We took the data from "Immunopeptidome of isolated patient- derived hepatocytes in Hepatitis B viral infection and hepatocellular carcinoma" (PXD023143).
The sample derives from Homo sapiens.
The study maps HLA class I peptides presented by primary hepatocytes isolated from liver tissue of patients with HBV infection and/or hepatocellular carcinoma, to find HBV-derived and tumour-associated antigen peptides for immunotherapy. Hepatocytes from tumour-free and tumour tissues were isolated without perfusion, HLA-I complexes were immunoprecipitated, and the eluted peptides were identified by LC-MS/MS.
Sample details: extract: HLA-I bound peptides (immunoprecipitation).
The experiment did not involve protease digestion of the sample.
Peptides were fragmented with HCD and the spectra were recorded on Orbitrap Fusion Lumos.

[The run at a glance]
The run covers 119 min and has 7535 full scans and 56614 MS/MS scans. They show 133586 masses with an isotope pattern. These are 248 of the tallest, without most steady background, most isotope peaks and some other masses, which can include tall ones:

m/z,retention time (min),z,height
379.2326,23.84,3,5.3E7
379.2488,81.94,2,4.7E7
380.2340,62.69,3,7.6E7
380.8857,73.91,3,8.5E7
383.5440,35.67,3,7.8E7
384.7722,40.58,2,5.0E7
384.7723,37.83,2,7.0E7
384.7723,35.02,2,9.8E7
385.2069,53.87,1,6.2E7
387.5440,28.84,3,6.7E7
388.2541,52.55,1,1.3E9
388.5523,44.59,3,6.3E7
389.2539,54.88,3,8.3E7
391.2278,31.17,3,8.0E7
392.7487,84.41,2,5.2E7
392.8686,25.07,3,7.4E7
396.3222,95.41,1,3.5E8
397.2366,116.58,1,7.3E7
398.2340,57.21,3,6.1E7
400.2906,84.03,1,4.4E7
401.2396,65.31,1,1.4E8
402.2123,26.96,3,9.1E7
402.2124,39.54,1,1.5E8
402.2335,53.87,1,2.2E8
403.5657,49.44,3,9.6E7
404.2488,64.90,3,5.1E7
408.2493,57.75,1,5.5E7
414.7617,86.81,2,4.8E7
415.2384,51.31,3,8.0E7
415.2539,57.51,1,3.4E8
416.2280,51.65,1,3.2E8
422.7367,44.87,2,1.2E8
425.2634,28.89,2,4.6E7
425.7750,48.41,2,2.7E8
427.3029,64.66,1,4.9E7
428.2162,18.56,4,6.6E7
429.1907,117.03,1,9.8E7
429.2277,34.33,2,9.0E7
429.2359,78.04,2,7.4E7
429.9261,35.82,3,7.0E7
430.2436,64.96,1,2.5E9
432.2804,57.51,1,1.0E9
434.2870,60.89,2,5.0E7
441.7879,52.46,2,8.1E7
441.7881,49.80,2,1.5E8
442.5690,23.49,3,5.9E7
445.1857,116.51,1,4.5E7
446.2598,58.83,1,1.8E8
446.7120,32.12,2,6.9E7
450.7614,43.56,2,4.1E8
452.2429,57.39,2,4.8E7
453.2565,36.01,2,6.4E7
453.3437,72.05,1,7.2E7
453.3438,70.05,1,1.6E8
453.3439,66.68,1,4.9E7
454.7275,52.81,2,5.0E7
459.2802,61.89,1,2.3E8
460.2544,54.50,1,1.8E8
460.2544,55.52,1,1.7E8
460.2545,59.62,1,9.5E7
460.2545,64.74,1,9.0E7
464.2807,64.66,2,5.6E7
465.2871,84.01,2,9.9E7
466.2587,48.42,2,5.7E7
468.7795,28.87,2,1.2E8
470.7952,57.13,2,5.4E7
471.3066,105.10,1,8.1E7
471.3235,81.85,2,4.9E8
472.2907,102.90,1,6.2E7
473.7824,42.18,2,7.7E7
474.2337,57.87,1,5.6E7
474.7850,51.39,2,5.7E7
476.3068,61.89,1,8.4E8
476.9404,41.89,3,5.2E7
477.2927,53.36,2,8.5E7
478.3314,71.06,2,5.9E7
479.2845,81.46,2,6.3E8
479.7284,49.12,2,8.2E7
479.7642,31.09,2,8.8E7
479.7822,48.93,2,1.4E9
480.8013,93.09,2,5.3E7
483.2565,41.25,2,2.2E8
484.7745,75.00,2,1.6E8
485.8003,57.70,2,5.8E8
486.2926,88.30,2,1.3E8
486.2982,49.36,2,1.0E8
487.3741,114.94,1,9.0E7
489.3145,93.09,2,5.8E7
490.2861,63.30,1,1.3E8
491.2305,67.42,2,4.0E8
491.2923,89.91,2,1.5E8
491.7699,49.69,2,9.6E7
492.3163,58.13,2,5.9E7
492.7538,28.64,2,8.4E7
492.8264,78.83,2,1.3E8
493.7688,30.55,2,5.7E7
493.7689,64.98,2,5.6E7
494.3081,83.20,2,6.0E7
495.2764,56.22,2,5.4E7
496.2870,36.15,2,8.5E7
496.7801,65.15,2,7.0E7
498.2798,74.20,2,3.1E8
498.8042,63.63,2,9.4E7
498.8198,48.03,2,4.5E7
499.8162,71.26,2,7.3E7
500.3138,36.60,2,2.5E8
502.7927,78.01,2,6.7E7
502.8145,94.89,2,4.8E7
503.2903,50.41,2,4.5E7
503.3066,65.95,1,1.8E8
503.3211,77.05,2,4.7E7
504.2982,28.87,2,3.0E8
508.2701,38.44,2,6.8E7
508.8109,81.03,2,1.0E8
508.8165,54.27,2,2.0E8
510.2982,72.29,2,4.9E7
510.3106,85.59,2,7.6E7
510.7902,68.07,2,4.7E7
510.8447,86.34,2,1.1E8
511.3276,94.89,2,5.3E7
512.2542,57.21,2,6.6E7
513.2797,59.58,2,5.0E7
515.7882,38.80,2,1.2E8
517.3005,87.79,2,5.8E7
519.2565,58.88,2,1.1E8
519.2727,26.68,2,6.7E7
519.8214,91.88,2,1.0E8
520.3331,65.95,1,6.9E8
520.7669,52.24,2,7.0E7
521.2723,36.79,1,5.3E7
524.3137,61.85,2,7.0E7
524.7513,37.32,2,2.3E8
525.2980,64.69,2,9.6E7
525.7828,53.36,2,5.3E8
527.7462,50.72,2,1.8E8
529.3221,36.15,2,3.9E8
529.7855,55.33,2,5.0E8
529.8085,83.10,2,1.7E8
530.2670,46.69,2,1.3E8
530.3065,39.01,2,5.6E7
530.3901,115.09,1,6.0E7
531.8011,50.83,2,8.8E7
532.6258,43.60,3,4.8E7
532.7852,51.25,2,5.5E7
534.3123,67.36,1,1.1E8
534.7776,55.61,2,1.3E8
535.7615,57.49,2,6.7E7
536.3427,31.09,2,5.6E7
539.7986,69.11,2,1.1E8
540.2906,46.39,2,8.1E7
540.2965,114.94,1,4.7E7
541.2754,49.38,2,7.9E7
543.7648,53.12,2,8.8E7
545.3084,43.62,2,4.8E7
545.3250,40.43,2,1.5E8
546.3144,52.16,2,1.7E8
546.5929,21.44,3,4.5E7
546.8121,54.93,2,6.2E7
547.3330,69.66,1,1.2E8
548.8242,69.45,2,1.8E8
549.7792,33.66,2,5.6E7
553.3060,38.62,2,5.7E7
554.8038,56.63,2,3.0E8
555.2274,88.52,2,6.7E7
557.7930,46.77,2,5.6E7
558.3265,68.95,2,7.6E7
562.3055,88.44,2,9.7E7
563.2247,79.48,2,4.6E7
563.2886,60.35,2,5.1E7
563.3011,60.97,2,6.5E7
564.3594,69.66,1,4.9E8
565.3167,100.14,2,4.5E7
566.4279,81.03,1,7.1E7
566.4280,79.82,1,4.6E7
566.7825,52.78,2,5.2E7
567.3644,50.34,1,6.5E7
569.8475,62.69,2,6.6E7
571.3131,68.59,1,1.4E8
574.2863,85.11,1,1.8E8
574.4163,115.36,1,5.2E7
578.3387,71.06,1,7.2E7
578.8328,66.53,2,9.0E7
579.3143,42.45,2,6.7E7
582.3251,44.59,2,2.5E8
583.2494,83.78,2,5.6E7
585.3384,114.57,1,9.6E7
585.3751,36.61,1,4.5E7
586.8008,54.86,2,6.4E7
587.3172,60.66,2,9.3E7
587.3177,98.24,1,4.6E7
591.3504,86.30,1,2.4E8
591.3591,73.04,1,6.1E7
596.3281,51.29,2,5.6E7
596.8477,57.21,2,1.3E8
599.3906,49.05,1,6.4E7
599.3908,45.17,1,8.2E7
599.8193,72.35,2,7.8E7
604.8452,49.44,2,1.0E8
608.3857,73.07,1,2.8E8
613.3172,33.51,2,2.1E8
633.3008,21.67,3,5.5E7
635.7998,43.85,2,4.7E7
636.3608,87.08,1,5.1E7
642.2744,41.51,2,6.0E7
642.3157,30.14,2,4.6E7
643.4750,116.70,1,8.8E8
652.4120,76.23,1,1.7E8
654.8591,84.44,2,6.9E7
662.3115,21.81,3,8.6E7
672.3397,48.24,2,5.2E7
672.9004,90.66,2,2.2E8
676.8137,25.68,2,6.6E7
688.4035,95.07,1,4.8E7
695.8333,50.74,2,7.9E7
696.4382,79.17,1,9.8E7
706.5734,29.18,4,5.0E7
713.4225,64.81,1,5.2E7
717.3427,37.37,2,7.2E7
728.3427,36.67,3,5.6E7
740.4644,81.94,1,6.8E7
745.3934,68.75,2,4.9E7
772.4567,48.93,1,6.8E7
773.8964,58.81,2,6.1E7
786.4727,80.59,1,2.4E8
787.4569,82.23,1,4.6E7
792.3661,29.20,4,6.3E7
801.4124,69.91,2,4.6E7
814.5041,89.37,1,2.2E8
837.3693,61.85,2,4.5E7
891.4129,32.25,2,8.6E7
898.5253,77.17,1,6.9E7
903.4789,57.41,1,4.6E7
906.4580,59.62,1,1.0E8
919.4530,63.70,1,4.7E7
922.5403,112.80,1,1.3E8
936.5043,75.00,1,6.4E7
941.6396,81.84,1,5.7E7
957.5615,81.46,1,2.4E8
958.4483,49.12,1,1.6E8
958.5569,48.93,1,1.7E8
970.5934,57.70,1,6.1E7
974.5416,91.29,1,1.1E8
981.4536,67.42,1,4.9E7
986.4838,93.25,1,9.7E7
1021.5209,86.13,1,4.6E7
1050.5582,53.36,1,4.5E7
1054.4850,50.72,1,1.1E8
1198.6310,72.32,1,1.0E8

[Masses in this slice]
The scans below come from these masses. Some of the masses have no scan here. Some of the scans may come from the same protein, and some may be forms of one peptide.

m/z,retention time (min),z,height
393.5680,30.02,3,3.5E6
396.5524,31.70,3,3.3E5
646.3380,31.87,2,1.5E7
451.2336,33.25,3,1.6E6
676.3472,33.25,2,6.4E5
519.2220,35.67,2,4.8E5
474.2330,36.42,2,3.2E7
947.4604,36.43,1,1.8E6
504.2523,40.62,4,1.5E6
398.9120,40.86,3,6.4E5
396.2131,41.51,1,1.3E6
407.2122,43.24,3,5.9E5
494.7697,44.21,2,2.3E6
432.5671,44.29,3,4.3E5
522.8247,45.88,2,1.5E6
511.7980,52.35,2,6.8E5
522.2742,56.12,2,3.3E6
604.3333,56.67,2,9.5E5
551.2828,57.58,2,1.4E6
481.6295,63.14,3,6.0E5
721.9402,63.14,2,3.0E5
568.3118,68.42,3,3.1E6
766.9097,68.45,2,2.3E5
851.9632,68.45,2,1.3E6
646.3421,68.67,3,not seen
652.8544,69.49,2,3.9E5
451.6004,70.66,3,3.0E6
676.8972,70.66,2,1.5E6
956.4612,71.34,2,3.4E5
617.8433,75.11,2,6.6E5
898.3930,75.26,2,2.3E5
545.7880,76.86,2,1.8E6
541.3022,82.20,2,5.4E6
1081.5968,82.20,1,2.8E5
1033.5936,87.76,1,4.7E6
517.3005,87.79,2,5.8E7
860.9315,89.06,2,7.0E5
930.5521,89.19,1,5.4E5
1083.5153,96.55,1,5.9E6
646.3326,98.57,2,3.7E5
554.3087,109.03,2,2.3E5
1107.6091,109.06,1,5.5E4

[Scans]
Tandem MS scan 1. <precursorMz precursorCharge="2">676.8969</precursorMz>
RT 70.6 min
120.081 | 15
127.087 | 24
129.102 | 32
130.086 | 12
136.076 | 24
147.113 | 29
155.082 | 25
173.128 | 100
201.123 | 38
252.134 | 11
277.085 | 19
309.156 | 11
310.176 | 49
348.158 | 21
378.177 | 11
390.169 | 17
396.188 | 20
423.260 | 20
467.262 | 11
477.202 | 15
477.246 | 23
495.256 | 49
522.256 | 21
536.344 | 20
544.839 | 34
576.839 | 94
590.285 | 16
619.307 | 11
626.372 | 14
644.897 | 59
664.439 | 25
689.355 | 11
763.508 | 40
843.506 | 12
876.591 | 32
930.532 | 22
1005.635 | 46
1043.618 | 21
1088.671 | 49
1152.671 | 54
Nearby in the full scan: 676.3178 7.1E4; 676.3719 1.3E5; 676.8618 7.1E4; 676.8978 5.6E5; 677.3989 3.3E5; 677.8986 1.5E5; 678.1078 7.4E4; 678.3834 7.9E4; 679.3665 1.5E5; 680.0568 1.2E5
Rank 1: TVM[+15.9949]ELVKIIYK (confidence 99%)
Assigned peaks: 129.102 is y1-18, 130.086 is y1-17, 136.076 is immonium Y, 147.113 is y1, 173.128 is a2, 201.123 is b2, 277.085 is int. M[+15.9949]E, 310.176 is y2, 348.158 is b3, 390.169 is int. M[+15.9949]EL, 423.260 is y3, 477.202 is b4, 536.344 is y4, 544.839 is y9-64^2, 576.839 is y9^2, 590.285 is b5, 626.372 is y10^2, 644.897 is prec-64^2, 664.439 is y5, 689.355 is b6, 763.508 is y6, 876.591 is y7, 930.532 is b8, 1005.635 is y8, 1043.618 is b9, 1088.671 is y9-64, 1152.671 is y9

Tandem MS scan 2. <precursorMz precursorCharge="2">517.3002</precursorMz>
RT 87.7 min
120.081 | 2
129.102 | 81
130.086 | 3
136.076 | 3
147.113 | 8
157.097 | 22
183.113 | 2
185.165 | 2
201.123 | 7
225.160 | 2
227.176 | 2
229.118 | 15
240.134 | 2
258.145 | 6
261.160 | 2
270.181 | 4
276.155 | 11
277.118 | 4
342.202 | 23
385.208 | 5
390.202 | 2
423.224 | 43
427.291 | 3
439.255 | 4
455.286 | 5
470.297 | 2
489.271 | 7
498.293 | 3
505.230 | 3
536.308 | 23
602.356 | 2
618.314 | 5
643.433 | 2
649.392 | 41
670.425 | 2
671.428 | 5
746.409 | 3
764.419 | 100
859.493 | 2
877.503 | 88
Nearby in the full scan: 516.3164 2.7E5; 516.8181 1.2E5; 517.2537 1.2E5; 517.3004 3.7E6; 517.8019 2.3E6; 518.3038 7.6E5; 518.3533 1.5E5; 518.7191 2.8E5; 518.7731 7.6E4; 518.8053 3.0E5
Rank 1: GVIDLIFEK (confidence 99%)
Assigned peaks: 120.081 is immonium F, 129.102 is a2, 130.086 is y1-17, 147.113 is y1, 157.097 is b2, 201.123 is int. ID-28, 227.176 is int. LI, 229.118 is int. ID, 258.145 is y2-18, 261.160 is int. IF, 270.181 is b3, 276.155 is y2, 277.118 is int. FE, 342.202 is int. IDL, 385.208 is b4, 390.202 is int. IFE, 423.224 is y3, 439.255 is y7^2, 455.286 is int. IDLI, 470.297 is a5, 489.271 is int. DLIF, 498.293 is b5, 536.308 is y4, 649.392 is y5, 746.409 is y6-18, 764.419 is y6, 859.493 is y7-18, 877.503 is y7

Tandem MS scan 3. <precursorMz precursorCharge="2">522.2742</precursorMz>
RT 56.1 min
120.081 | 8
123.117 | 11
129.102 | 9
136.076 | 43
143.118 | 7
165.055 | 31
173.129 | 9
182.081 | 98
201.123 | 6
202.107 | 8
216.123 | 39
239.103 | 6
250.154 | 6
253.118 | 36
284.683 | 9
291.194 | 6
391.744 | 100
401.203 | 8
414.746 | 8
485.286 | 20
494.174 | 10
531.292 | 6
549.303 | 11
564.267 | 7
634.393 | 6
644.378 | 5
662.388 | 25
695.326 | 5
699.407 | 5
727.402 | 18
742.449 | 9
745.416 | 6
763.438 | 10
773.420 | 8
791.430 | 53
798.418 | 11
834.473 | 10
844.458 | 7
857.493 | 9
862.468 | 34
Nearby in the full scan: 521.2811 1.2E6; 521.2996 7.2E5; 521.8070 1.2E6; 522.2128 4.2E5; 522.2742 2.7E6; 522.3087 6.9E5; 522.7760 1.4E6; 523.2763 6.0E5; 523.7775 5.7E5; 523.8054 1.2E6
Rank 1: KVYASLEAY (confidence 98%)
Assigned peaks: 136.076 is immonium Y, 173.129 is int. SL-28, 182.081 is y1, 201.123 is int. SL, 253.118 is y2, 401.203 is int. ASLE, 531.292 is b5-18, 549.303 is b5, 564.267 is y5-18, 634.393 is a6, 644.378 is b6-18, 662.388 is b6, 763.438 is a7, 773.420 is b7-18, 791.430 is b7, 834.473 is a8, 844.458 is b8-18, 862.468 is b8

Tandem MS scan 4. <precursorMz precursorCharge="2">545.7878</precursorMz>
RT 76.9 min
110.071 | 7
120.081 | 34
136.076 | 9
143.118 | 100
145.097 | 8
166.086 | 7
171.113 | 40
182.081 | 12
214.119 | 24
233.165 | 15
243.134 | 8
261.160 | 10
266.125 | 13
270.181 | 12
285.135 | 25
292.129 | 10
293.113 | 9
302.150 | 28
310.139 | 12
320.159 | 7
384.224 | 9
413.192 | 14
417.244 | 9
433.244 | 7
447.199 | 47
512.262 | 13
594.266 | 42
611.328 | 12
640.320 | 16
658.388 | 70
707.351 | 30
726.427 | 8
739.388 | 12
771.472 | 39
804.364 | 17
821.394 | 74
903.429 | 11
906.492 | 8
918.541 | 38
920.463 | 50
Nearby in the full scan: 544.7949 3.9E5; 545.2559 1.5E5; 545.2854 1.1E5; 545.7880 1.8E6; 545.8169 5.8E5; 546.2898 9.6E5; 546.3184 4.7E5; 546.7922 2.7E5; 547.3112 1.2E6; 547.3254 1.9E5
Rank 1: GIVNIFHQY (confidence 99%)
Assigned peaks: 110.071 is immonium H, 120.081 is immonium F, 136.076 is immonium Y, 143.118 is a2, 171.113 is b2, 182.081 is y1, 214.119 is int. VN, 233.165 is int. IF-28, 261.160 is int. IF, 266.125 is int. HQ, 270.181 is b3, 285.135 is int. FH, 292.129 is y2-18, 293.113 is y2-17, 310.139 is y2, 384.224 is b4, 413.192 is int. FHQ, 447.199 is y3, 512.262 is int. NIFH, 594.266 is y4, 707.351 is y5, 804.364 is y6-17, 821.394 is y6, 903.429 is y7-17, 920.463 is y7

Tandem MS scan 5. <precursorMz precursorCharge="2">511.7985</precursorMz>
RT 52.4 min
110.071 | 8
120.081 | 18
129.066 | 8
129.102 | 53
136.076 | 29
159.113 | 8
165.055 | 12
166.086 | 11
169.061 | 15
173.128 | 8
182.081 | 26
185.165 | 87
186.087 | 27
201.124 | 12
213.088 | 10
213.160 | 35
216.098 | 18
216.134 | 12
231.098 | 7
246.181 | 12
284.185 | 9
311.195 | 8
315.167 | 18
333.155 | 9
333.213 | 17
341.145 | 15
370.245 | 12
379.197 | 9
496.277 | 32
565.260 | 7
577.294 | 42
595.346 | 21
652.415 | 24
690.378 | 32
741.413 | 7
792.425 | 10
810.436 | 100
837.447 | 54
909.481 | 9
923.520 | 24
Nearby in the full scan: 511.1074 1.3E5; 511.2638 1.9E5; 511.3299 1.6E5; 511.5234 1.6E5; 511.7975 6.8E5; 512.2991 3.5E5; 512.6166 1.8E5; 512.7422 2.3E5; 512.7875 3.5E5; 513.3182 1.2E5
Rank 1: VLSQVYSKV (confidence 99%)
Assigned peaks: 136.076 is immonium Y, 173.128 is int. LS-28, 185.165 is a2, 201.124 is int. LS, 213.160 is b2, 216.098 is int. SQ, 216.134 is int. SK, 246.181 is y2, 315.167 is int. SQV, 333.213 is y3, 379.197 is int. YSK, 496.277 is y4, 595.346 is y5, 690.378 is b6, 792.425 is y7-18, 810.436 is y7, 923.520 is y8

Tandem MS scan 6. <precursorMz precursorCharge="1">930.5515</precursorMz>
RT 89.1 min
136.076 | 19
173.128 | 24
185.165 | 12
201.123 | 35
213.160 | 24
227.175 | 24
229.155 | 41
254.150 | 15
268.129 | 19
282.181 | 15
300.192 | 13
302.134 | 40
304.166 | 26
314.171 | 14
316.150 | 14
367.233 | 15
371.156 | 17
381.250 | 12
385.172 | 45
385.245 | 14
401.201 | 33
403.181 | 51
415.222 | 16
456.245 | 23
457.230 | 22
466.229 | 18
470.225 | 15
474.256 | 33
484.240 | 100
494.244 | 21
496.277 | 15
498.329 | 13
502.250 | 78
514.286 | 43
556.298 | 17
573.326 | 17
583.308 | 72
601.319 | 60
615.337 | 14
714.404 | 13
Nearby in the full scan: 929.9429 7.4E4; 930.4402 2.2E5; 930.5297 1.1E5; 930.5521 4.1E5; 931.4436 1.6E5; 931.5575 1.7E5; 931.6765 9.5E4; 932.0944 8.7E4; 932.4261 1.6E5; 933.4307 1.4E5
Rank 1: SLSDVVIVV (confidence 99%)
Assigned peaks: 173.128 is a2, 185.165 is int. VI-28, 201.123 is b2, 213.160 is int. VI, 302.134 is int. SDV, 314.171 is int. DVV, 316.150 is int. LSD, 385.172 is b4-18, 401.201 is int. SDVV, 403.181 is b4, 415.222 is int. LSDV, 474.256 is a5, 484.240 is b5-18, 502.250 is b5, 573.326 is a6, 583.308 is b6-18, 601.319 is b6, 714.404 is b7

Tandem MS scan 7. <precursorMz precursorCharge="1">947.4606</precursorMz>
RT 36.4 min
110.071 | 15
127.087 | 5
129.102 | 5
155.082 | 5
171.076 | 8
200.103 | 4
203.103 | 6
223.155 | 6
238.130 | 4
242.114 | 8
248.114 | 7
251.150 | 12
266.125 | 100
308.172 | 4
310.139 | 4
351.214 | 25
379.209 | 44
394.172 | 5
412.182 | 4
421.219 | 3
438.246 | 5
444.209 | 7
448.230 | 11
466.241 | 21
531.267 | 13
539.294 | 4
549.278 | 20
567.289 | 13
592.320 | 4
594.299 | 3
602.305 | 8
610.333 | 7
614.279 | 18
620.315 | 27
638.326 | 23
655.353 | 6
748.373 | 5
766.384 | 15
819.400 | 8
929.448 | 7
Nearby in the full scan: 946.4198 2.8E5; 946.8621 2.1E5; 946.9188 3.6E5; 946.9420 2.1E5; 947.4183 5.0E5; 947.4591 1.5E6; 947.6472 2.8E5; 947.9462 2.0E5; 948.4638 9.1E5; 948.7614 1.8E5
Rank 1: AGHLSTAQY (confidence 99%)
Assigned peaks: 110.071 is immonium H, 200.103 is int. AQ, 223.155 is int. HL-28, 238.130 is a3, 251.150 is int. HL, 266.125 is b3, 308.172 is int. GHL, 310.139 is y2, 351.214 is a4, 379.209 is b4, 438.246 is a5, 448.230 is b5-18, 466.241 is b5, 539.294 is a6, 549.278 is b6-18, 567.289 is b6, 610.333 is a7, 620.315 is b7-18, 638.326 is b7, 748.373 is b8-18, 766.384 is b8, 819.400 is y7, 929.448 is prec-18

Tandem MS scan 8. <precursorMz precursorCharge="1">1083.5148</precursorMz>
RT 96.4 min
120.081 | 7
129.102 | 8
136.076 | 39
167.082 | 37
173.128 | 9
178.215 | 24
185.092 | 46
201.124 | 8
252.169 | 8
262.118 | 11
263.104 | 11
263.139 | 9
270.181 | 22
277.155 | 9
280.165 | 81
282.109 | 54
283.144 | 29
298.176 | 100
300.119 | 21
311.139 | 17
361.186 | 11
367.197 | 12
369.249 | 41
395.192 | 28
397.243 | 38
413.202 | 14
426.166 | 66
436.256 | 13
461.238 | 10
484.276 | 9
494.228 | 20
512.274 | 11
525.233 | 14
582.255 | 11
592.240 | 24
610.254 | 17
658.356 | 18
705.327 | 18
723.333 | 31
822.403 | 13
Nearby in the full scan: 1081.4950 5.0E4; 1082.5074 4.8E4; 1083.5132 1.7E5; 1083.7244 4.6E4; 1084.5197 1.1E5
Rank 1: YFDPSIVGW (confidence 99%)
Assigned peaks: 120.081 is immonium F, 136.076 is immonium Y, 262.118 is y2, 270.181 is int. IVG, 280.165 is int. PSI-18, 282.109 is int. DPS-18, 283.144 is a2, 298.176 is int. PSI, 300.119 is int. DPS, 311.139 is b2, 361.186 is y3, 397.243 is int. PSIV, 413.202 is int. DPSI, 426.166 is b3, 582.255 is a5, 592.240 is b5-18, 610.254 is b5, 658.356 is y6, 705.327 is b6-18, 723.333 is b6, 822.403 is b7

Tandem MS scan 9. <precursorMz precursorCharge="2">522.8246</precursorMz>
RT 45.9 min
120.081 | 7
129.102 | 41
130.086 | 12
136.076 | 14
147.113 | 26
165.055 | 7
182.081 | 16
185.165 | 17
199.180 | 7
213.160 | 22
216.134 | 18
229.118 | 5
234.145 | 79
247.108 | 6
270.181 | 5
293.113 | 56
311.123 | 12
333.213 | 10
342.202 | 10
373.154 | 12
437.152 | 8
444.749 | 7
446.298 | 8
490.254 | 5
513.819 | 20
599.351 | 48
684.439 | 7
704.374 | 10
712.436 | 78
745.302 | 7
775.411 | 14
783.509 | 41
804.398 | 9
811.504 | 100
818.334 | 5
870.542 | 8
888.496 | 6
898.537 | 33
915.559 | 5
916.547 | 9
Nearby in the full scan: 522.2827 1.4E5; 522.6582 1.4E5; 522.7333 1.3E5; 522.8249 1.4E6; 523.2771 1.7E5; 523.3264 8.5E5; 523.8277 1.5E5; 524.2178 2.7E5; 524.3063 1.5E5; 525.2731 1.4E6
Rank 1: RVLTELVSK (confidence 99%)
Assigned peaks: 129.102 is y1-18, 130.086 is y1-17, 147.113 is y1, 185.165 is int. VL-28, 213.160 is int. VL, 216.134 is y2-18, 234.145 is y2, 333.213 is y3, 342.202 is int. ELV, 446.298 is y4, 513.819 is prec-18^2, 599.351 is b5, 684.439 is a6, 712.436 is b6, 783.509 is a7, 811.504 is b7, 870.542 is a8, 898.537 is b8

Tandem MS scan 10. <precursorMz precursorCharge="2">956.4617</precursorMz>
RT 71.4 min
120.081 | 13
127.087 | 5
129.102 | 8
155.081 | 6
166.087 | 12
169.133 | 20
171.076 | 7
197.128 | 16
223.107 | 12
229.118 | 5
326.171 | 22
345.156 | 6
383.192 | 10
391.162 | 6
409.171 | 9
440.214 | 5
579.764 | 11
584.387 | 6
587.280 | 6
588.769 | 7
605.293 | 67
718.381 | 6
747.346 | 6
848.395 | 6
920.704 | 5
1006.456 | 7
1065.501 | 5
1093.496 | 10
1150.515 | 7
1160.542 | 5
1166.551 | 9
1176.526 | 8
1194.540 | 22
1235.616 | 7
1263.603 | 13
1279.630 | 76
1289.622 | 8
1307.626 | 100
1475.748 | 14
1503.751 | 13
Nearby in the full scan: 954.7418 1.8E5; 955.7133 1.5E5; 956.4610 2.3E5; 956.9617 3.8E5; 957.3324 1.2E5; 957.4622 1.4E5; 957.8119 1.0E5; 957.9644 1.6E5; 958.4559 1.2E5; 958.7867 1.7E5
Rank 1: LSDRSGMTTGSTLPVEGGF (confidence 99%)
Assigned peaks: 120.081 is immonium F, 166.087 is y1, 169.133 is int. PV-28, 197.128 is int. PV, 223.107 is y2, 229.118 is int. VE, 326.171 is int. PVE, 383.192 is int. PVEG, 391.162 is y4-18, 409.171 is y4, 440.214 is int. PVEGG, 587.280 is y6-18, 588.769 is b12-18^2, 605.293 is y6, 718.381 is y7, 747.346 is b7, 848.395 is b8, 1006.456 is b10, 1065.501 is a11, 1093.496 is b11, 1166.551 is a12, 1176.526 is b12-18, 1194.540 is b12, 1279.630 is a13, 1289.622 is b13-18, 1307.626 is b13, 1475.748 is a15, 1503.751 is b15

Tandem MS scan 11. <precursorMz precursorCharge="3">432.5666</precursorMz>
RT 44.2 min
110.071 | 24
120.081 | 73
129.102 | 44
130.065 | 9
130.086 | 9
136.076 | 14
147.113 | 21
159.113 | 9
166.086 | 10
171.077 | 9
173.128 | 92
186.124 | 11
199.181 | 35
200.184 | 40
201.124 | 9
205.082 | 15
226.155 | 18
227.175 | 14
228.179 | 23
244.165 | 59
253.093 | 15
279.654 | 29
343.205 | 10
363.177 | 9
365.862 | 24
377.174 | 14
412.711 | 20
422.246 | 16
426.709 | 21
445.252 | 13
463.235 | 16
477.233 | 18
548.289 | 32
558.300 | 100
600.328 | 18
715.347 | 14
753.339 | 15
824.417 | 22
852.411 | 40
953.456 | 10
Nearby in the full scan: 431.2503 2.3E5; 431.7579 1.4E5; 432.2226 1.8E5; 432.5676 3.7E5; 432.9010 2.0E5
Rank 1: SIHDARSWVPK (confidence 99%)
Assigned peaks: 110.071 is immonium H, 129.102 is y1-18, 130.086 is y1-17, 147.113 is y1, 173.128 is a2, 201.124 is b2, 226.155 is y2-18, 244.165 is y2, 365.862 is y9^3, 422.246 is y7^2, 477.233 is b8^2, 548.289 is y9^2, 953.456 is b8

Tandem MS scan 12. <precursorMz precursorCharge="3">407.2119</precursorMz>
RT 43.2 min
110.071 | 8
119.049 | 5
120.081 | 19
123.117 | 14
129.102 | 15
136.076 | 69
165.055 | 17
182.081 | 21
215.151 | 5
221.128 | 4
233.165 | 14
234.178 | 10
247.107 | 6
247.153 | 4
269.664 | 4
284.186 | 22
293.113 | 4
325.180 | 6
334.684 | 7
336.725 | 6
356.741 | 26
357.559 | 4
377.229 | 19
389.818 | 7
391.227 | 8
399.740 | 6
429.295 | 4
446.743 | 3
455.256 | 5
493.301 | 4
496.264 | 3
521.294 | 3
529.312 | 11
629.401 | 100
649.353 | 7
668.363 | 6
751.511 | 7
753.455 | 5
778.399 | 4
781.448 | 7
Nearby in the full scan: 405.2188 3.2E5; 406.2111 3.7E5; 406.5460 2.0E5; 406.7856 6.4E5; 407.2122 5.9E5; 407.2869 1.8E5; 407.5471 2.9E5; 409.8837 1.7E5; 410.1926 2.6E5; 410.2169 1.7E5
Rank 1: FLHRNIQEY (confidence 99%)
Assigned peaks: 110.071 is immonium H, 120.081 is immonium F, 136.076 is immonium Y, 182.081 is y1, 233.165 is a2, 293.113 is y2-18, 334.684 is b5^2, 391.227 is b6^2, 446.743 is b7-17^2, 455.256 is b7^2, 521.294 is int. LHRN, 668.363 is b5, 753.455 is a6, 781.448 is b6

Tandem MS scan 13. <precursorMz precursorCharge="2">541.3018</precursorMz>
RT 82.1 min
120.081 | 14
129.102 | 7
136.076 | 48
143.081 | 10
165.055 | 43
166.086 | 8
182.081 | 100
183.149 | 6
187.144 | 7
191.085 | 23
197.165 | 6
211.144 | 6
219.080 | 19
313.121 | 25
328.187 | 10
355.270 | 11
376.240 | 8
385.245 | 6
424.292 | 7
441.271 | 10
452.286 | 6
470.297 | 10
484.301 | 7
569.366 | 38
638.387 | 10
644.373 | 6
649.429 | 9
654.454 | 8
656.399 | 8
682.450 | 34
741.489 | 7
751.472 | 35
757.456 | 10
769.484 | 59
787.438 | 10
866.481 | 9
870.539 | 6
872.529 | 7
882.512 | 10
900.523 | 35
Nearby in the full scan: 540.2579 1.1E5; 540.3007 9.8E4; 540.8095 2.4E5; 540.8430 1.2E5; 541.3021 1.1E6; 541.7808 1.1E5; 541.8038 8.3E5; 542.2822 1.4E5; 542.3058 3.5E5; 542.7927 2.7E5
Rank 1: KLIDVISMY (confidence 99%)
Assigned peaks: 136.076 is immonium Y, 182.081 is y1, 191.085 is int. SM-28, 219.080 is int. SM, 313.121 is y2, 328.187 is int. IDV, 355.270 is b3, 376.240 is b7-18^2, 385.245 is b7^2, 441.271 is int. LIDV, 452.286 is b4-18, 470.297 is b4, 569.366 is b5, 654.454 is a6, 682.450 is b6, 741.489 is a7, 751.472 is b7-18, 769.484 is b7, 872.529 is a8, 882.512 is b8-18, 900.523 is b8

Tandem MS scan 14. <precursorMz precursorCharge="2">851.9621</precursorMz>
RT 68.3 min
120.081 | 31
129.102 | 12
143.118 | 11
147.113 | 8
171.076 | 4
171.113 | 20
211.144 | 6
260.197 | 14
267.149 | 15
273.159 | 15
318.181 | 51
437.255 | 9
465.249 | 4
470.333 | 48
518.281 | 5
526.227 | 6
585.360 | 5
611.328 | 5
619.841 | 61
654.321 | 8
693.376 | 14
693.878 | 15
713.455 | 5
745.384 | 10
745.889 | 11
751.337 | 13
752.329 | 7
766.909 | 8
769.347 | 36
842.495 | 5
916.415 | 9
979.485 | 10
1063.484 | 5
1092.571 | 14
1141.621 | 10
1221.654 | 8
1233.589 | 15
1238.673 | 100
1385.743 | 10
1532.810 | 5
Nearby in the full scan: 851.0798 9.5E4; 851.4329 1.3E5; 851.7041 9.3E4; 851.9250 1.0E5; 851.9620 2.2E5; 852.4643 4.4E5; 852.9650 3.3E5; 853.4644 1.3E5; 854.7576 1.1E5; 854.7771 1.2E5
Rank 1: AVFFPGNQEKDPLLK (confidence 99%)
Assigned peaks: 120.081 is immonium F, 129.102 is y1-18, 143.118 is a2, 147.113 is y1, 171.113 is b2, 211.144 is int. PL, 260.197 is y2, 318.181 is b3, 437.255 is a4, 465.249 is b4, 470.333 is y4, 526.227 is int. PGNQE, 585.360 is y5, 611.328 is y11-17^2, 619.841 is y11^2, 654.321 is int. PGNQEK, 693.376 is y12^2, 693.878 is y12^2 M+1, 713.455 is y6, 766.909 is y13^2, 842.495 is y7, 1141.621 is y10, 1221.654 is y11-17, 1233.589 is b11, 1238.673 is y11, 1385.743 is y12, 1532.810 is y13

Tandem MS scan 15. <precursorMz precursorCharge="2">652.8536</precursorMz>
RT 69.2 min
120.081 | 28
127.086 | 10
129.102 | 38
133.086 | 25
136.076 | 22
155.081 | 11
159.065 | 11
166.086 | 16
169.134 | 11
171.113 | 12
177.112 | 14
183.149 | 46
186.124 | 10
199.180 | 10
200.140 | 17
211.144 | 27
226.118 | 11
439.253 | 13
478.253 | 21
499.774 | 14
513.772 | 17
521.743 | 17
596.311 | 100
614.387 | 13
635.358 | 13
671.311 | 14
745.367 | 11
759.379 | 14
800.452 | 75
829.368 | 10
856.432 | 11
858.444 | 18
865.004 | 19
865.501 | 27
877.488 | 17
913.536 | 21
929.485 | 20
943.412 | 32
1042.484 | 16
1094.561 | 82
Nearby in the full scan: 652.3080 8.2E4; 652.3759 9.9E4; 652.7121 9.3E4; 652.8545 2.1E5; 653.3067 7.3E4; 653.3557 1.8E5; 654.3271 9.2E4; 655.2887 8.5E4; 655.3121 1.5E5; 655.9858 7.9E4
Rank 1: LPPNSFQGKVAF (confidence 90%)
Assigned peaks: 120.081 is immonium F, 166.086 is y1, 183.149 is a2, 211.144 is b2, 596.311 is y11^2, 671.311 is int. PPNSFQ, 1094.561 is y10

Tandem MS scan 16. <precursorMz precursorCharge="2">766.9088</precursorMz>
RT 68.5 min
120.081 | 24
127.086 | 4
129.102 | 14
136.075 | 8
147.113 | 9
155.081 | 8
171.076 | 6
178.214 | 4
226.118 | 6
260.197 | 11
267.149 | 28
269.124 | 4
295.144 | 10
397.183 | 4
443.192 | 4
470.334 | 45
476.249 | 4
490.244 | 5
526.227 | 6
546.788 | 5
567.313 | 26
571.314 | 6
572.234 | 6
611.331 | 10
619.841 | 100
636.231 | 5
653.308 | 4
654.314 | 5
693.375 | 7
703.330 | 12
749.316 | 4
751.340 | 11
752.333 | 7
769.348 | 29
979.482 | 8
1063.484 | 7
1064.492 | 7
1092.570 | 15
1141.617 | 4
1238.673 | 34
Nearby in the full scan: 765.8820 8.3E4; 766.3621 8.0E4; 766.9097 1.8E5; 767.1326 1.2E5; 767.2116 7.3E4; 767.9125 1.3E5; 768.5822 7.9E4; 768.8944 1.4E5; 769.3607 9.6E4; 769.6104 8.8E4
Relative to scan 14, this peptide measures about 170.11 Da lighter. The peaks in common include scan 14's y1, y2, y4, y10, y11, y11^2 and y12^2. Shifted by that mass: that scan's b4 to 295.144 (b2 here), b11 to 1063.484 (b9 here).
Rank 1: FFPGNQEKDPLLK (confidence 99%)
Assigned peaks: 120.081 is immonium F, 127.086 is int. PG-28, 129.102 is y1-18, 147.113 is y1, 155.081 is int. PG, 260.197 is y2, 267.149 is a2, 269.124 is int. PGN, 295.144 is b2, 397.183 is int. PGNQ, 470.334 is y4, 526.227 is int. PGNQE, 571.314 is y10^2, 611.331 is y11-17^2, 619.841 is y11^2, 693.375 is y12^2, 1063.484 is b9, 1064.492 is b9 M+1, 1141.617 is y10, 1238.673 is y11

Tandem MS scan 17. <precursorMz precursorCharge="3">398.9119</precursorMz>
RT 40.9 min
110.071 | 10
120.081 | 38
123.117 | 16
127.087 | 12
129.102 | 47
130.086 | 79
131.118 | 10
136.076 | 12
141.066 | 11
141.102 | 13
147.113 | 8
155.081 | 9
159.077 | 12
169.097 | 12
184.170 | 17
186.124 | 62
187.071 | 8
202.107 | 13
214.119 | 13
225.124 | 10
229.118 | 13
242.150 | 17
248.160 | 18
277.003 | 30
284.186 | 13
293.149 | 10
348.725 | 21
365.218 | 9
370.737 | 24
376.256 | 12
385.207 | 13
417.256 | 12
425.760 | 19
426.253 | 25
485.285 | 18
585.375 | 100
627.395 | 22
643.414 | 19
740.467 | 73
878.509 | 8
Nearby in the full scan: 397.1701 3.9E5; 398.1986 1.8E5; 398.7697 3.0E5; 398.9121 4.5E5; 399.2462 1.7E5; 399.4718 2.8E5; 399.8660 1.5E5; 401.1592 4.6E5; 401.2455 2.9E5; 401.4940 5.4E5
Rank 1: NVIQPGPIKTK (confidence 99%)
Assigned peaks: 129.102 is y1-18, 130.086 is y1-17, 147.113 is y1, 186.124 is a2, 214.119 is b2, 248.160 is y2, 365.218 is int. PGPI, 370.737 is y7^2, 376.256 is y3, 425.760 is y8-18^2, 426.253 is y8-17^2, 643.414 is y6, 740.467 is y7

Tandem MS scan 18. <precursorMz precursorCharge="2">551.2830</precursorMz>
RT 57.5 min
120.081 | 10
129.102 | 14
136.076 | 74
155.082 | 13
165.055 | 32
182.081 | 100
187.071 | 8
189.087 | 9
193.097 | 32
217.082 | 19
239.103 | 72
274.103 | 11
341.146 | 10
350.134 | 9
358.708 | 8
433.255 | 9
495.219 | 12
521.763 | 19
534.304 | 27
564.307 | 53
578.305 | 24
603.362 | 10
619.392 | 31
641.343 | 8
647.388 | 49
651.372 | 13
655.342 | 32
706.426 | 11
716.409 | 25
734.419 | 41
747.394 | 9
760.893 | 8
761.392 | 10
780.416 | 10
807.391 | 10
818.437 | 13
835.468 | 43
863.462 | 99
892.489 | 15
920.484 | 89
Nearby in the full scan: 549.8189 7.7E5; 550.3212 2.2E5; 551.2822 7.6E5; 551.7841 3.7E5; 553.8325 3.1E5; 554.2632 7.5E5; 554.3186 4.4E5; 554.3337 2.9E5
Rank 1: RLYTISEGY (confidence 99%)
Assigned peaks: 136.076 is immonium Y, 182.081 is y1, 187.071 is int. EG, 189.087 is int. SE-28, 217.082 is int. SE, 239.103 is y2, 274.103 is int. SEG, 350.134 is y3-18, 358.708 is b6-18^2, 433.255 is b3, 534.304 is b4, 619.392 is a5, 647.388 is b5, 706.426 is a6, 716.409 is b6-18, 734.419 is b6, 835.468 is a7, 863.462 is b7, 892.489 is a8, 920.484 is b8

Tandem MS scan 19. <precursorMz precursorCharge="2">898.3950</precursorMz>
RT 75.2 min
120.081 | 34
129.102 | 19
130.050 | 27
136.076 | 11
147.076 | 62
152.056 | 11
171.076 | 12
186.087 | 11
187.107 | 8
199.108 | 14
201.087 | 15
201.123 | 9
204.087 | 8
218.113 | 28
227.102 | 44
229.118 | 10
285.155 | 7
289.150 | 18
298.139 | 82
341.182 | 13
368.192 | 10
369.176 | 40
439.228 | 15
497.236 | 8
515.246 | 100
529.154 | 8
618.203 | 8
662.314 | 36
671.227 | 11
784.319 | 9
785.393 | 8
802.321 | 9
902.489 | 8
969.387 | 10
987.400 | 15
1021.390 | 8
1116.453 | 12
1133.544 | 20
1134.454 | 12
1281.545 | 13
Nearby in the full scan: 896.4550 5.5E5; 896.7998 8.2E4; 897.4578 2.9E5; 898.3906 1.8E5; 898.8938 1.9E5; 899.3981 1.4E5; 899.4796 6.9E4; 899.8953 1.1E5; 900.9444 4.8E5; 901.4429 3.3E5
Rank 1: LSGGDDDAAGQFFPEAAQ (confidence 90%)
Assigned peaks: 120.081 is immonium F, 130.050 is y1-17, 147.076 is y1, 186.087 is int. GQ, 199.108 is int. PE-28, 201.087 is y2-17, 201.123 is b2, 218.113 is y2, 227.102 is int. PE, 289.150 is y3, 298.139 is int. PEA, 369.176 is int. PEAA, 497.236 is y5-18, 515.246 is y5, 662.314 is y6, 802.321 is b9, 969.387 is b11-18, 987.400 is b11, 1116.453 is b12-18, 1281.545 is b13

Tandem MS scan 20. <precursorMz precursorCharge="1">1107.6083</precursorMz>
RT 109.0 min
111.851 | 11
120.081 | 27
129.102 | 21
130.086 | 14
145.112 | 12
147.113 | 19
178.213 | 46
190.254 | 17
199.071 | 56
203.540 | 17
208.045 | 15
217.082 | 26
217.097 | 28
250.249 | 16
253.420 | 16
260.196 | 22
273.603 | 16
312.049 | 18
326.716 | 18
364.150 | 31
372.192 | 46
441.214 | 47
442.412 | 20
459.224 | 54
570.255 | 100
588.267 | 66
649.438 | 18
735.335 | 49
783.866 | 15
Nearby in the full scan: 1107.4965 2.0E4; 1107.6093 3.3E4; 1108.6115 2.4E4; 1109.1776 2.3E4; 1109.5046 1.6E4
Rank 1: [-17.0265]-QIFSEFLLK (confidence 99%)
Assigned peaks: 120.081 is immonium F, 129.102 is y1-18, 147.113 is y1, 199.071 is int. SE-18, 217.082 is int. SE, 260.196 is y2, 364.150 is int. FSE, 372.192 is b3, 441.214 is b4-18, 459.224 is b4, 570.255 is b5-18, 588.267 is b5, 735.335 is b6

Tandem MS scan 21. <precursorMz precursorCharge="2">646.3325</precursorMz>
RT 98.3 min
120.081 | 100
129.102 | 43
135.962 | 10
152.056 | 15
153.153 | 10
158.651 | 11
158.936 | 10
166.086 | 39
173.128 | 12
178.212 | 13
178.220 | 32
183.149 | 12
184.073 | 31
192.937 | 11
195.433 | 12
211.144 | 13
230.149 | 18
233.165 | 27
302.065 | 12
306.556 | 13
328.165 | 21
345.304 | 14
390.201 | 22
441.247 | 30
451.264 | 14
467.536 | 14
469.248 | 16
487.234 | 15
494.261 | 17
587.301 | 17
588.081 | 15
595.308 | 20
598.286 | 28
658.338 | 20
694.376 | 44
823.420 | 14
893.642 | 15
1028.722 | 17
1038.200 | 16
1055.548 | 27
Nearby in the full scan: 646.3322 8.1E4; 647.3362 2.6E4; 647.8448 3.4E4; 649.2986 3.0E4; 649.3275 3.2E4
Rank 1: [-17.0265]-QPFLEVTKEAF (confidence 99%)
Assigned peaks: 120.081 is immonium F, 166.086 is y1, 328.165 is a3, 390.201 is int. FLE, 441.247 is a4, 469.248 is b4, 494.261 is y4, 595.308 is y5, 598.286 is b5, 694.376 is y6, 823.420 is y7, 1055.548 is b9

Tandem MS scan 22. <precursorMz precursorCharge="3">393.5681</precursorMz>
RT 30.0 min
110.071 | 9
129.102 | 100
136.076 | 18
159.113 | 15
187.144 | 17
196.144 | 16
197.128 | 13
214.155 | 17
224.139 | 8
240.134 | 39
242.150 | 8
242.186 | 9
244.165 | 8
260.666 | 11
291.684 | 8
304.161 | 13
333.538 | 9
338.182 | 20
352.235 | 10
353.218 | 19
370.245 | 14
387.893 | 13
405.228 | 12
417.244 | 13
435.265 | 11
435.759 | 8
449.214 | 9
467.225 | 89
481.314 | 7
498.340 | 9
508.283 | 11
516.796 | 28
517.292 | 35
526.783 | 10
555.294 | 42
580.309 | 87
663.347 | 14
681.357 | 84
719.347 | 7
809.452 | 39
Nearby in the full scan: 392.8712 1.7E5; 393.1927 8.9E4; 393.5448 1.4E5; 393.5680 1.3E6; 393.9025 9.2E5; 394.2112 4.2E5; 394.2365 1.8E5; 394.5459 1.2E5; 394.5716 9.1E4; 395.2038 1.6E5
Rank 1: KQIKTIERY (confidence 99%)
Assigned peaks: 136.076 is immonium Y, 214.155 is int. QI-28, 240.134 is b2-17, 242.150 is int. QI, 242.186 is int. IK, 291.684 is b5-17^2, 338.182 is y2, 352.235 is b3-18, 353.218 is b3-17, 370.245 is b3, 387.893 is prec-17^3, 405.228 is y6^2, 449.214 is y3-18, 467.225 is y3, 481.314 is b4-17, 498.340 is b4, 516.796 is y8-18^2, 517.292 is y8-17^2, 580.309 is y4, 663.347 is y5-18, 681.357 is y5, 809.452 is y6

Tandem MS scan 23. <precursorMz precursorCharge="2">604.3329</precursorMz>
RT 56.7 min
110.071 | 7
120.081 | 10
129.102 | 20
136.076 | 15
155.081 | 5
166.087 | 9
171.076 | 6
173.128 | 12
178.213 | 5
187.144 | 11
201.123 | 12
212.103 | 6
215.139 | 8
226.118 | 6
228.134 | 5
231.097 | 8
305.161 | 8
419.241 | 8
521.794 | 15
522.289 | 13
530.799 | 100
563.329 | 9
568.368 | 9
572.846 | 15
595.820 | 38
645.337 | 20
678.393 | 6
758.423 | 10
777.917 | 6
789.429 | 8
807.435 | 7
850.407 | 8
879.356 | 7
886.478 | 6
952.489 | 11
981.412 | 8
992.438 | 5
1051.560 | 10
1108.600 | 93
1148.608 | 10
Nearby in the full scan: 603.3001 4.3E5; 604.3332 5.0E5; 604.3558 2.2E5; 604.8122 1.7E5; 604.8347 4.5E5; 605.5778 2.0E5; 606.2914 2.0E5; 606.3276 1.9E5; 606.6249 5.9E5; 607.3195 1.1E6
Rank 1: RVYPELQRF (confidence 99%)
Assigned peaks: 120.081 is immonium F, 136.076 is immonium Y, 166.087 is y1, 305.161 is y2-17, 419.241 is b3, 521.794 is b8^2, 563.329 is y4, 595.820 is prec-17^2, 645.337 is b5, 758.423 is b6, 789.429 is y6, 886.478 is b7, 952.489 is y7, 1051.560 is y8

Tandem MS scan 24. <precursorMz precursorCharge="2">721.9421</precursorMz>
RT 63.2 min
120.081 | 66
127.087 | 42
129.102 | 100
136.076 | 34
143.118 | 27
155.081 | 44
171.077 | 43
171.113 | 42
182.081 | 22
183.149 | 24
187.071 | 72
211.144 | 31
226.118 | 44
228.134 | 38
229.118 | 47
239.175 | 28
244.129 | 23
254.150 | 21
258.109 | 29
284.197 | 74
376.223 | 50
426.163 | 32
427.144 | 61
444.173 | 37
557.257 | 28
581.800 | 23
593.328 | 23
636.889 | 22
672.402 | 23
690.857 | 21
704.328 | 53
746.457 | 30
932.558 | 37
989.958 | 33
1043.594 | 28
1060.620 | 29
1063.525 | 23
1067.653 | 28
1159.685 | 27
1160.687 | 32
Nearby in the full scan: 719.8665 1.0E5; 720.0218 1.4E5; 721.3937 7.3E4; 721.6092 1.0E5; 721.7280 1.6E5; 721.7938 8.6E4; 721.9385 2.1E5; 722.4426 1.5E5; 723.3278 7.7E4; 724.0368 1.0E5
Rank 1: VAIVQSVKNKPLF (confidence 99%)
Assigned peaks: 120.081 is immonium F, 143.118 is a2, 171.113 is b2, 284.197 is b3, 376.223 is y3, 636.889 is y11^2, 672.402 is y12^2, 746.457 is y6, 932.558 is y8, 1043.594 is y9-17, 1060.620 is y9, 1067.653 is b10, 1159.685 is y10, 1160.687 is y10 M+1

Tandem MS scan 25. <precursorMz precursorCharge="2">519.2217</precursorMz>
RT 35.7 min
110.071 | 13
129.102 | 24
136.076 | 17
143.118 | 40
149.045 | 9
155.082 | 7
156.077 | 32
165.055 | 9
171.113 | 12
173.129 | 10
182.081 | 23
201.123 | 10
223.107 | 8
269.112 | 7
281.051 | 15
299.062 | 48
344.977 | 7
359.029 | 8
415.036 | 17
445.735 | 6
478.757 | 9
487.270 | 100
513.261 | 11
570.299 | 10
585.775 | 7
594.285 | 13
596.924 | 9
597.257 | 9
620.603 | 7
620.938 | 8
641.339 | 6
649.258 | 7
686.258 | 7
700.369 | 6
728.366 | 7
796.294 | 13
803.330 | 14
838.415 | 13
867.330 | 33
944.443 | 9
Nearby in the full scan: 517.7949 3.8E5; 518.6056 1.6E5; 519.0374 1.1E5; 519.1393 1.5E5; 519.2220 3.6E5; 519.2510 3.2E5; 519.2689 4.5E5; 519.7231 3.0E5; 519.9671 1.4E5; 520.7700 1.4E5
Rank 1: GLAM[+15.9949]EHGGSY (confidence 99%)
Assigned peaks: 110.071 is immonium H, 136.076 is immonium Y, 143.118 is a2, 171.113 is b2, 182.081 is y1, 269.112 is y2, 649.258 is y6, 796.294 is y7, 803.330 is y8-64, 867.330 is y8

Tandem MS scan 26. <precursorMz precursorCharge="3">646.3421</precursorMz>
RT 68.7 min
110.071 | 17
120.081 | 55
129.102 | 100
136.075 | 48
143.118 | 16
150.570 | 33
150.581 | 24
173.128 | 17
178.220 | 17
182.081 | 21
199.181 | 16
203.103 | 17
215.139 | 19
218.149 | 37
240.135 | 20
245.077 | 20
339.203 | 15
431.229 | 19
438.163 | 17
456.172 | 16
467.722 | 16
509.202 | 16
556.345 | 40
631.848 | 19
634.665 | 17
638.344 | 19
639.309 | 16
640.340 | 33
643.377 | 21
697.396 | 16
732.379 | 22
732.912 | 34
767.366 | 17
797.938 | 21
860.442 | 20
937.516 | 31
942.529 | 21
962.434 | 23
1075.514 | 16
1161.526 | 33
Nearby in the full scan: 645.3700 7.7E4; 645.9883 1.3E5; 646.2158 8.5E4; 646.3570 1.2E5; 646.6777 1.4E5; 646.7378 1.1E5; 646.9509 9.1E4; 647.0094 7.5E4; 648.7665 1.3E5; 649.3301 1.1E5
Rank 1: QNTEALQSKFFSPLQKA (confidence 90%)
Assigned peaks: 120.081 is immonium F, 218.149 is y2, 339.203 is int. PLQ, 456.172 is b4-17, 556.345 is y5, 631.848 is y11-18^2, 639.309 is b6-18, 640.340 is prec-18^3, 643.377 is y6, 697.396 is y12^2, 732.912 is y13^2, 767.366 is b7-18, 860.442 is b15^2, 937.516 is y8

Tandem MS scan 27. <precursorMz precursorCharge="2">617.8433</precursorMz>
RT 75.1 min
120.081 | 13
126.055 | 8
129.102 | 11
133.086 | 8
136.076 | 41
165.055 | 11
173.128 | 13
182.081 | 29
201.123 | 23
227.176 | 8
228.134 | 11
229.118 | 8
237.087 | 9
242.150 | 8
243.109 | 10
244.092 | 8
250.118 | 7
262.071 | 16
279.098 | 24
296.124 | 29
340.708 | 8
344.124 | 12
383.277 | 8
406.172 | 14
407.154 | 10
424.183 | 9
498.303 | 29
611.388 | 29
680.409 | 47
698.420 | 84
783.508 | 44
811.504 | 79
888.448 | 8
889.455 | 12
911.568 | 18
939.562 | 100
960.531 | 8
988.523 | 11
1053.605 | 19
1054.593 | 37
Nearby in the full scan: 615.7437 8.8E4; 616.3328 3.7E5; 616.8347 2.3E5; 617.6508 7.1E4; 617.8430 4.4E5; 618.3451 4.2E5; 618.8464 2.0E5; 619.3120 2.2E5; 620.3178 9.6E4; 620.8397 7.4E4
Rank 1: RLIDLSIQNY (confidence 99%)
Assigned peaks: 136.076 is immonium Y, 173.128 is int. LS-28, 182.081 is y1, 201.123 is int. LS, 227.176 is int. LI, 229.118 is int. ID, 242.150 is int. IQ, 243.109 is int. QN, 279.098 is y2-17, 296.124 is y2, 340.708 is b6-18^2, 383.277 is b3, 406.172 is y3-18, 407.154 is y3-17, 424.183 is y3, 498.303 is b4, 611.388 is b5, 680.409 is b6-18, 698.420 is b6, 783.508 is a7, 811.504 is b7, 911.568 is a8, 939.562 is b8, 1053.605 is b9

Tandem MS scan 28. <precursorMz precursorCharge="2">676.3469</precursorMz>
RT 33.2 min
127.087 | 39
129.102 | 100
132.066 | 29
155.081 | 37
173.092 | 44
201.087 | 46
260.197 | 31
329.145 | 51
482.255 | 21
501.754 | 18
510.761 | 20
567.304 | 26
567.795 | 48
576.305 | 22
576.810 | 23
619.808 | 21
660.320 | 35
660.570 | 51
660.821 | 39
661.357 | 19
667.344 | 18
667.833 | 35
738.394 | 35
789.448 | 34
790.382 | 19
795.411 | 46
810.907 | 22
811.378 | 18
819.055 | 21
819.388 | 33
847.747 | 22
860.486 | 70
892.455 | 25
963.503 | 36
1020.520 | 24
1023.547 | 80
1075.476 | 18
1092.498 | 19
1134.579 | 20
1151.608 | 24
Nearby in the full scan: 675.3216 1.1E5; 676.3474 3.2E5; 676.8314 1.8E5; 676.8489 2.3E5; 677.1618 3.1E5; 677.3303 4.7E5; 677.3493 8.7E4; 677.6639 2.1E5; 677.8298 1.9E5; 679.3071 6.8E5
Rank 1: AEQYAKENGTKL (confidence 99%)
Assigned peaks: 173.092 is a2, 201.087 is b2, 260.197 is y2, 329.145 is b3, 567.304 is y10-18^2, 567.795 is y10-17^2, 576.305 is y10^2, 576.810 is y10^2 M+1, 661.357 is y6, 667.344 is prec-18^2, 667.833 is prec-17^2, 789.448 is y7, 860.486 is y8, 1023.547 is y9, 1075.476 is b10-17, 1092.498 is b10, 1134.579 is y10-17, 1151.608 is y10

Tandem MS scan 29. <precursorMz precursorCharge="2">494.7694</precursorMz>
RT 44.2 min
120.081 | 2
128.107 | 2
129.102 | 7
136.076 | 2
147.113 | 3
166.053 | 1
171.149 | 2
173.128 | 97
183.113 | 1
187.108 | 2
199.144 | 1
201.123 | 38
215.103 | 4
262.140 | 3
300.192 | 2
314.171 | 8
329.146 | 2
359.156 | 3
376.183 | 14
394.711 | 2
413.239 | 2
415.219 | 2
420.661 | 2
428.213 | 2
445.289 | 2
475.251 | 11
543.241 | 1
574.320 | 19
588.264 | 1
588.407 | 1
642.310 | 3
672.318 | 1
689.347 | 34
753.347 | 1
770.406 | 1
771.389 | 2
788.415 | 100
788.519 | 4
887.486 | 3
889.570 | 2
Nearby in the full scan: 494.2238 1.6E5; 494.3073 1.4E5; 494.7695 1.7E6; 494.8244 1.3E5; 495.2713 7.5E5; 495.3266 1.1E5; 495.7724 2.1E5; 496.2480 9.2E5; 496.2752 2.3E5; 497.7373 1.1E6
Rank 1: TVVDVVNDK (confidence 99%)
Assigned peaks: 129.102 is y1-18, 147.113 is y1, 171.149 is int. VV-28, 173.128 is a2, 183.113 is b2-18, 187.108 is int. VD-28, 199.144 is int. VV, 201.123 is b2, 215.103 is int. VD, 262.140 is y2, 300.192 is b3, 314.171 is int. VVD, 329.146 is int. VND, 359.156 is y3-17, 376.183 is y3, 394.711 is y7^2, 413.239 is int. VVDV, 415.219 is b4, 428.213 is int. DVVN, 475.251 is y4, 574.320 is y5, 672.318 is y6-17, 689.347 is y6, 770.406 is y7-18, 771.389 is y7-17, 788.415 is y7, 887.486 is y8

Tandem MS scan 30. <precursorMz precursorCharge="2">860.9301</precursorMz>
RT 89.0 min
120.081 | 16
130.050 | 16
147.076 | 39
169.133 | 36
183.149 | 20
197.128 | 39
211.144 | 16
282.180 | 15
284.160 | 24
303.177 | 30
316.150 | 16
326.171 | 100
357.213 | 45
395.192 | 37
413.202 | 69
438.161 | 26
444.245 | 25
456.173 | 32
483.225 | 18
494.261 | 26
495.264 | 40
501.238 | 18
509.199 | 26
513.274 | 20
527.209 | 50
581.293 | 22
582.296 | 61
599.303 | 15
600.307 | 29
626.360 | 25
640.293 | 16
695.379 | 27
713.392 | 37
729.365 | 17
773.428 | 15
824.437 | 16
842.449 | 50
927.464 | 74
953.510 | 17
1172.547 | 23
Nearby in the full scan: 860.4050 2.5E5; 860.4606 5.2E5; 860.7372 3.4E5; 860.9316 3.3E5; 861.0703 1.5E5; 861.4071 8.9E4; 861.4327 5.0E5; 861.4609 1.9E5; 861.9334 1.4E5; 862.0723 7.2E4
Rank 1: [-17.0265]-QNTEALQSKFFSPLQ (confidence 99%)
Assigned peaks: 120.081 is immonium F, 130.050 is y1-17, 147.076 is y1, 357.213 is y3, 438.161 is b4-18, 444.245 is y4, 456.173 is b4, 509.199 is b5-18, 527.209 is b5, 640.293 is b6, 953.510 is y8

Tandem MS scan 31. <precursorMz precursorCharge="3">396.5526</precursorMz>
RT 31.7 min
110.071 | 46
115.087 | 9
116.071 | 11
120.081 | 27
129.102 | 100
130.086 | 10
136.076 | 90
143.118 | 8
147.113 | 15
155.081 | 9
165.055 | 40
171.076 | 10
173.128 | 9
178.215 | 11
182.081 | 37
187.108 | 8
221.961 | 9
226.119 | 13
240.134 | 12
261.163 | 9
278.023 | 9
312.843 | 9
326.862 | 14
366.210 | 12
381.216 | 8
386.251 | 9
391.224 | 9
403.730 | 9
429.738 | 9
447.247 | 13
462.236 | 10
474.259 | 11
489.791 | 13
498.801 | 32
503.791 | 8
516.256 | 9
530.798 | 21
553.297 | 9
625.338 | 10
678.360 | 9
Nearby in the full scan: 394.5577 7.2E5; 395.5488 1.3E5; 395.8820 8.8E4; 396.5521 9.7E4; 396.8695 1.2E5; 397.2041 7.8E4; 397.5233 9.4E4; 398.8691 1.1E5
Rank 1: RTKYEKSLY (confidence 99%)
Assigned peaks: 136.076 is immonium Y, 182.081 is y1, 386.251 is b3, 403.730 is b6^2, 447.247 is b7^2, 503.791 is b8^2, 678.360 is b5

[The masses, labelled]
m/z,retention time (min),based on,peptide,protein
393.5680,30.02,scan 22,KQIKTIERY,RIPOR2
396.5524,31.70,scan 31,RTKYEKSLY,ANXA6
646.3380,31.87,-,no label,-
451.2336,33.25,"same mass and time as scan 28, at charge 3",AEQYAKENGTKL,OTC
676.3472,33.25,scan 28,AEQYAKENGTKL,OTC
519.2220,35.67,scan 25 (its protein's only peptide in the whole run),GLAM[+15.9949]EHGGSY,PLVAP (rests on one peptide)
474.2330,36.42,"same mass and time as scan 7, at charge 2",AGHLSTAQY,EIF4G1
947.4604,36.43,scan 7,AGHLSTAQY,EIF4G1
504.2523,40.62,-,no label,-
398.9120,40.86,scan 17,NVIQPGPIKTK,DECR1
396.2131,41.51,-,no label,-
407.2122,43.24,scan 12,FLHRNIQEY,APOB
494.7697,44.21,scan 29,TVVDVVNDK,OIT3
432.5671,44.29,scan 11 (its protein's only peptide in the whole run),SIHDARSWVPK,STK40 (rests on one peptide)
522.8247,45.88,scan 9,RVLTELVSK,RXRA (or a close relative)
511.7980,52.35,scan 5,VLSQVYSKV,APOB
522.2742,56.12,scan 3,KVYASLEAY,RXRA
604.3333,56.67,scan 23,RVYPELQRF,FOCAD
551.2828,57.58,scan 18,RLYTISEGY,OIT3
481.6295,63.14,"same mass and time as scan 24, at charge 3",VAIVQSVKNKPLF,ANXA6
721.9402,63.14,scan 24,VAIVQSVKNKPLF,ANXA6
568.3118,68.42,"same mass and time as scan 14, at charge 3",AVFFPGNQEKDPLLK,GPNMB
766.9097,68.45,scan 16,FFPGNQEKDPLLK,GPNMB
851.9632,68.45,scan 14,AVFFPGNQEKDPLLK,GPNMB
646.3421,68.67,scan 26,QNTEALQSKFFSPLQKA,DECR1
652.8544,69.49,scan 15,LPPNSFQGKVAF,DECR1
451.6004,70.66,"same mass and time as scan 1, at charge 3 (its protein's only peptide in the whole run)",TVM[+15.9949]ELVKIIYK,LACTB2 (rests on one peptide)
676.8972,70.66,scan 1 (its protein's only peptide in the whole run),TVM[+15.9949]ELVKIIYK,LACTB2 (rests on one peptide)
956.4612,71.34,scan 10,LSDRSGMTTGSTLPVEGGF,DCXR
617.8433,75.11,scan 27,RLIDLSIQNY,APOB
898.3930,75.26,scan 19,LSGGDDDAAGQFFPEAAQ,ANXA6
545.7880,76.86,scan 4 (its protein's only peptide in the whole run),GIVNIFHQY,S100A12 (rests on one peptide)
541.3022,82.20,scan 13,KLIDVISMY,APOB
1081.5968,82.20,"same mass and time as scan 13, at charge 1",KLIDVISMY,APOB
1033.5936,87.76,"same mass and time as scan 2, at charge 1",GVIDLIFEK,EIF4G1
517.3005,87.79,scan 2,GVIDLIFEK,EIF4G1
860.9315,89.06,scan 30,[-17.0265]-QNTEALQSKFFSPLQ,DECR1
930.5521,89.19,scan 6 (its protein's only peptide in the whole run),SLSDVVIVV,ACADL (rests on one peptide)
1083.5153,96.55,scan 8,YFDPSIVGW,APOB
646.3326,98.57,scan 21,[-17.0265]-QPFLEVTKEAF,DCXR
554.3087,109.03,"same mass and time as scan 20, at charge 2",[-17.0265]-QIFSEFLLK,BIRC6
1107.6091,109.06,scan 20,[-17.0265]-QIFSEFLLK,BIRC6

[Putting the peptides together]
- Scans 2 and 7: 2 peptides of Eukaryotic translation initiation factor 4 gamma 1 (EIF4G1, Q04637). These scans cover residues 796-804 and 1307-1315 of its 1599 residues.
- Scans 3 and 9: 2 peptides of Retinoic acid receptor RXR-alpha (RXRA, P19793). These scans cover residues 348-356 and 395-403 of its 462 residues. 1 of the peptides could also come from a close relative.
- Scans 5, 8, 12, 13 and 27: 5 peptides of Apolipoprotein B-100 (APOB, P04114). These scans cover residues 4227-4235, 4261-4269, 4388-4396, 4443-4451 and 4519-4528 of its 4563 residues.
- Scans 10 and 21: 2 peptides of L-xylulose reductase (DCXR, Q7Z4W1). These scans cover residues 90-100 and 223-241 of its 244 residues.
- Scans 14 and 16: 2 peptides of Transmembrane glycoprotein NMB (GPNMB, Q14956). These scans cover residues 550-564 of its 572 residues.
- Scans 15, 17, 26 and 30: 4 peptides of 2,4-dienoyl-CoA reductase [(3E)-enoyl-CoA-producing], mitochondrial (DECR1, Q16698). These scans cover residues 34-50, 52-63 and 236-246 of its 335 residues.
- Scans 18 and 29: 2 peptides of Oncoprotein-induced transcript 3 protein (OIT3, Q8WWZ8). These scans cover residues 314-322 and 360-368 of its 545 residues.
- Scans 19, 24 and 31: 3 peptides of Annexin A6 (ANXA6, P08133). These scans cover residues 294-302, 320-337 and 591-603 of its 673 residues.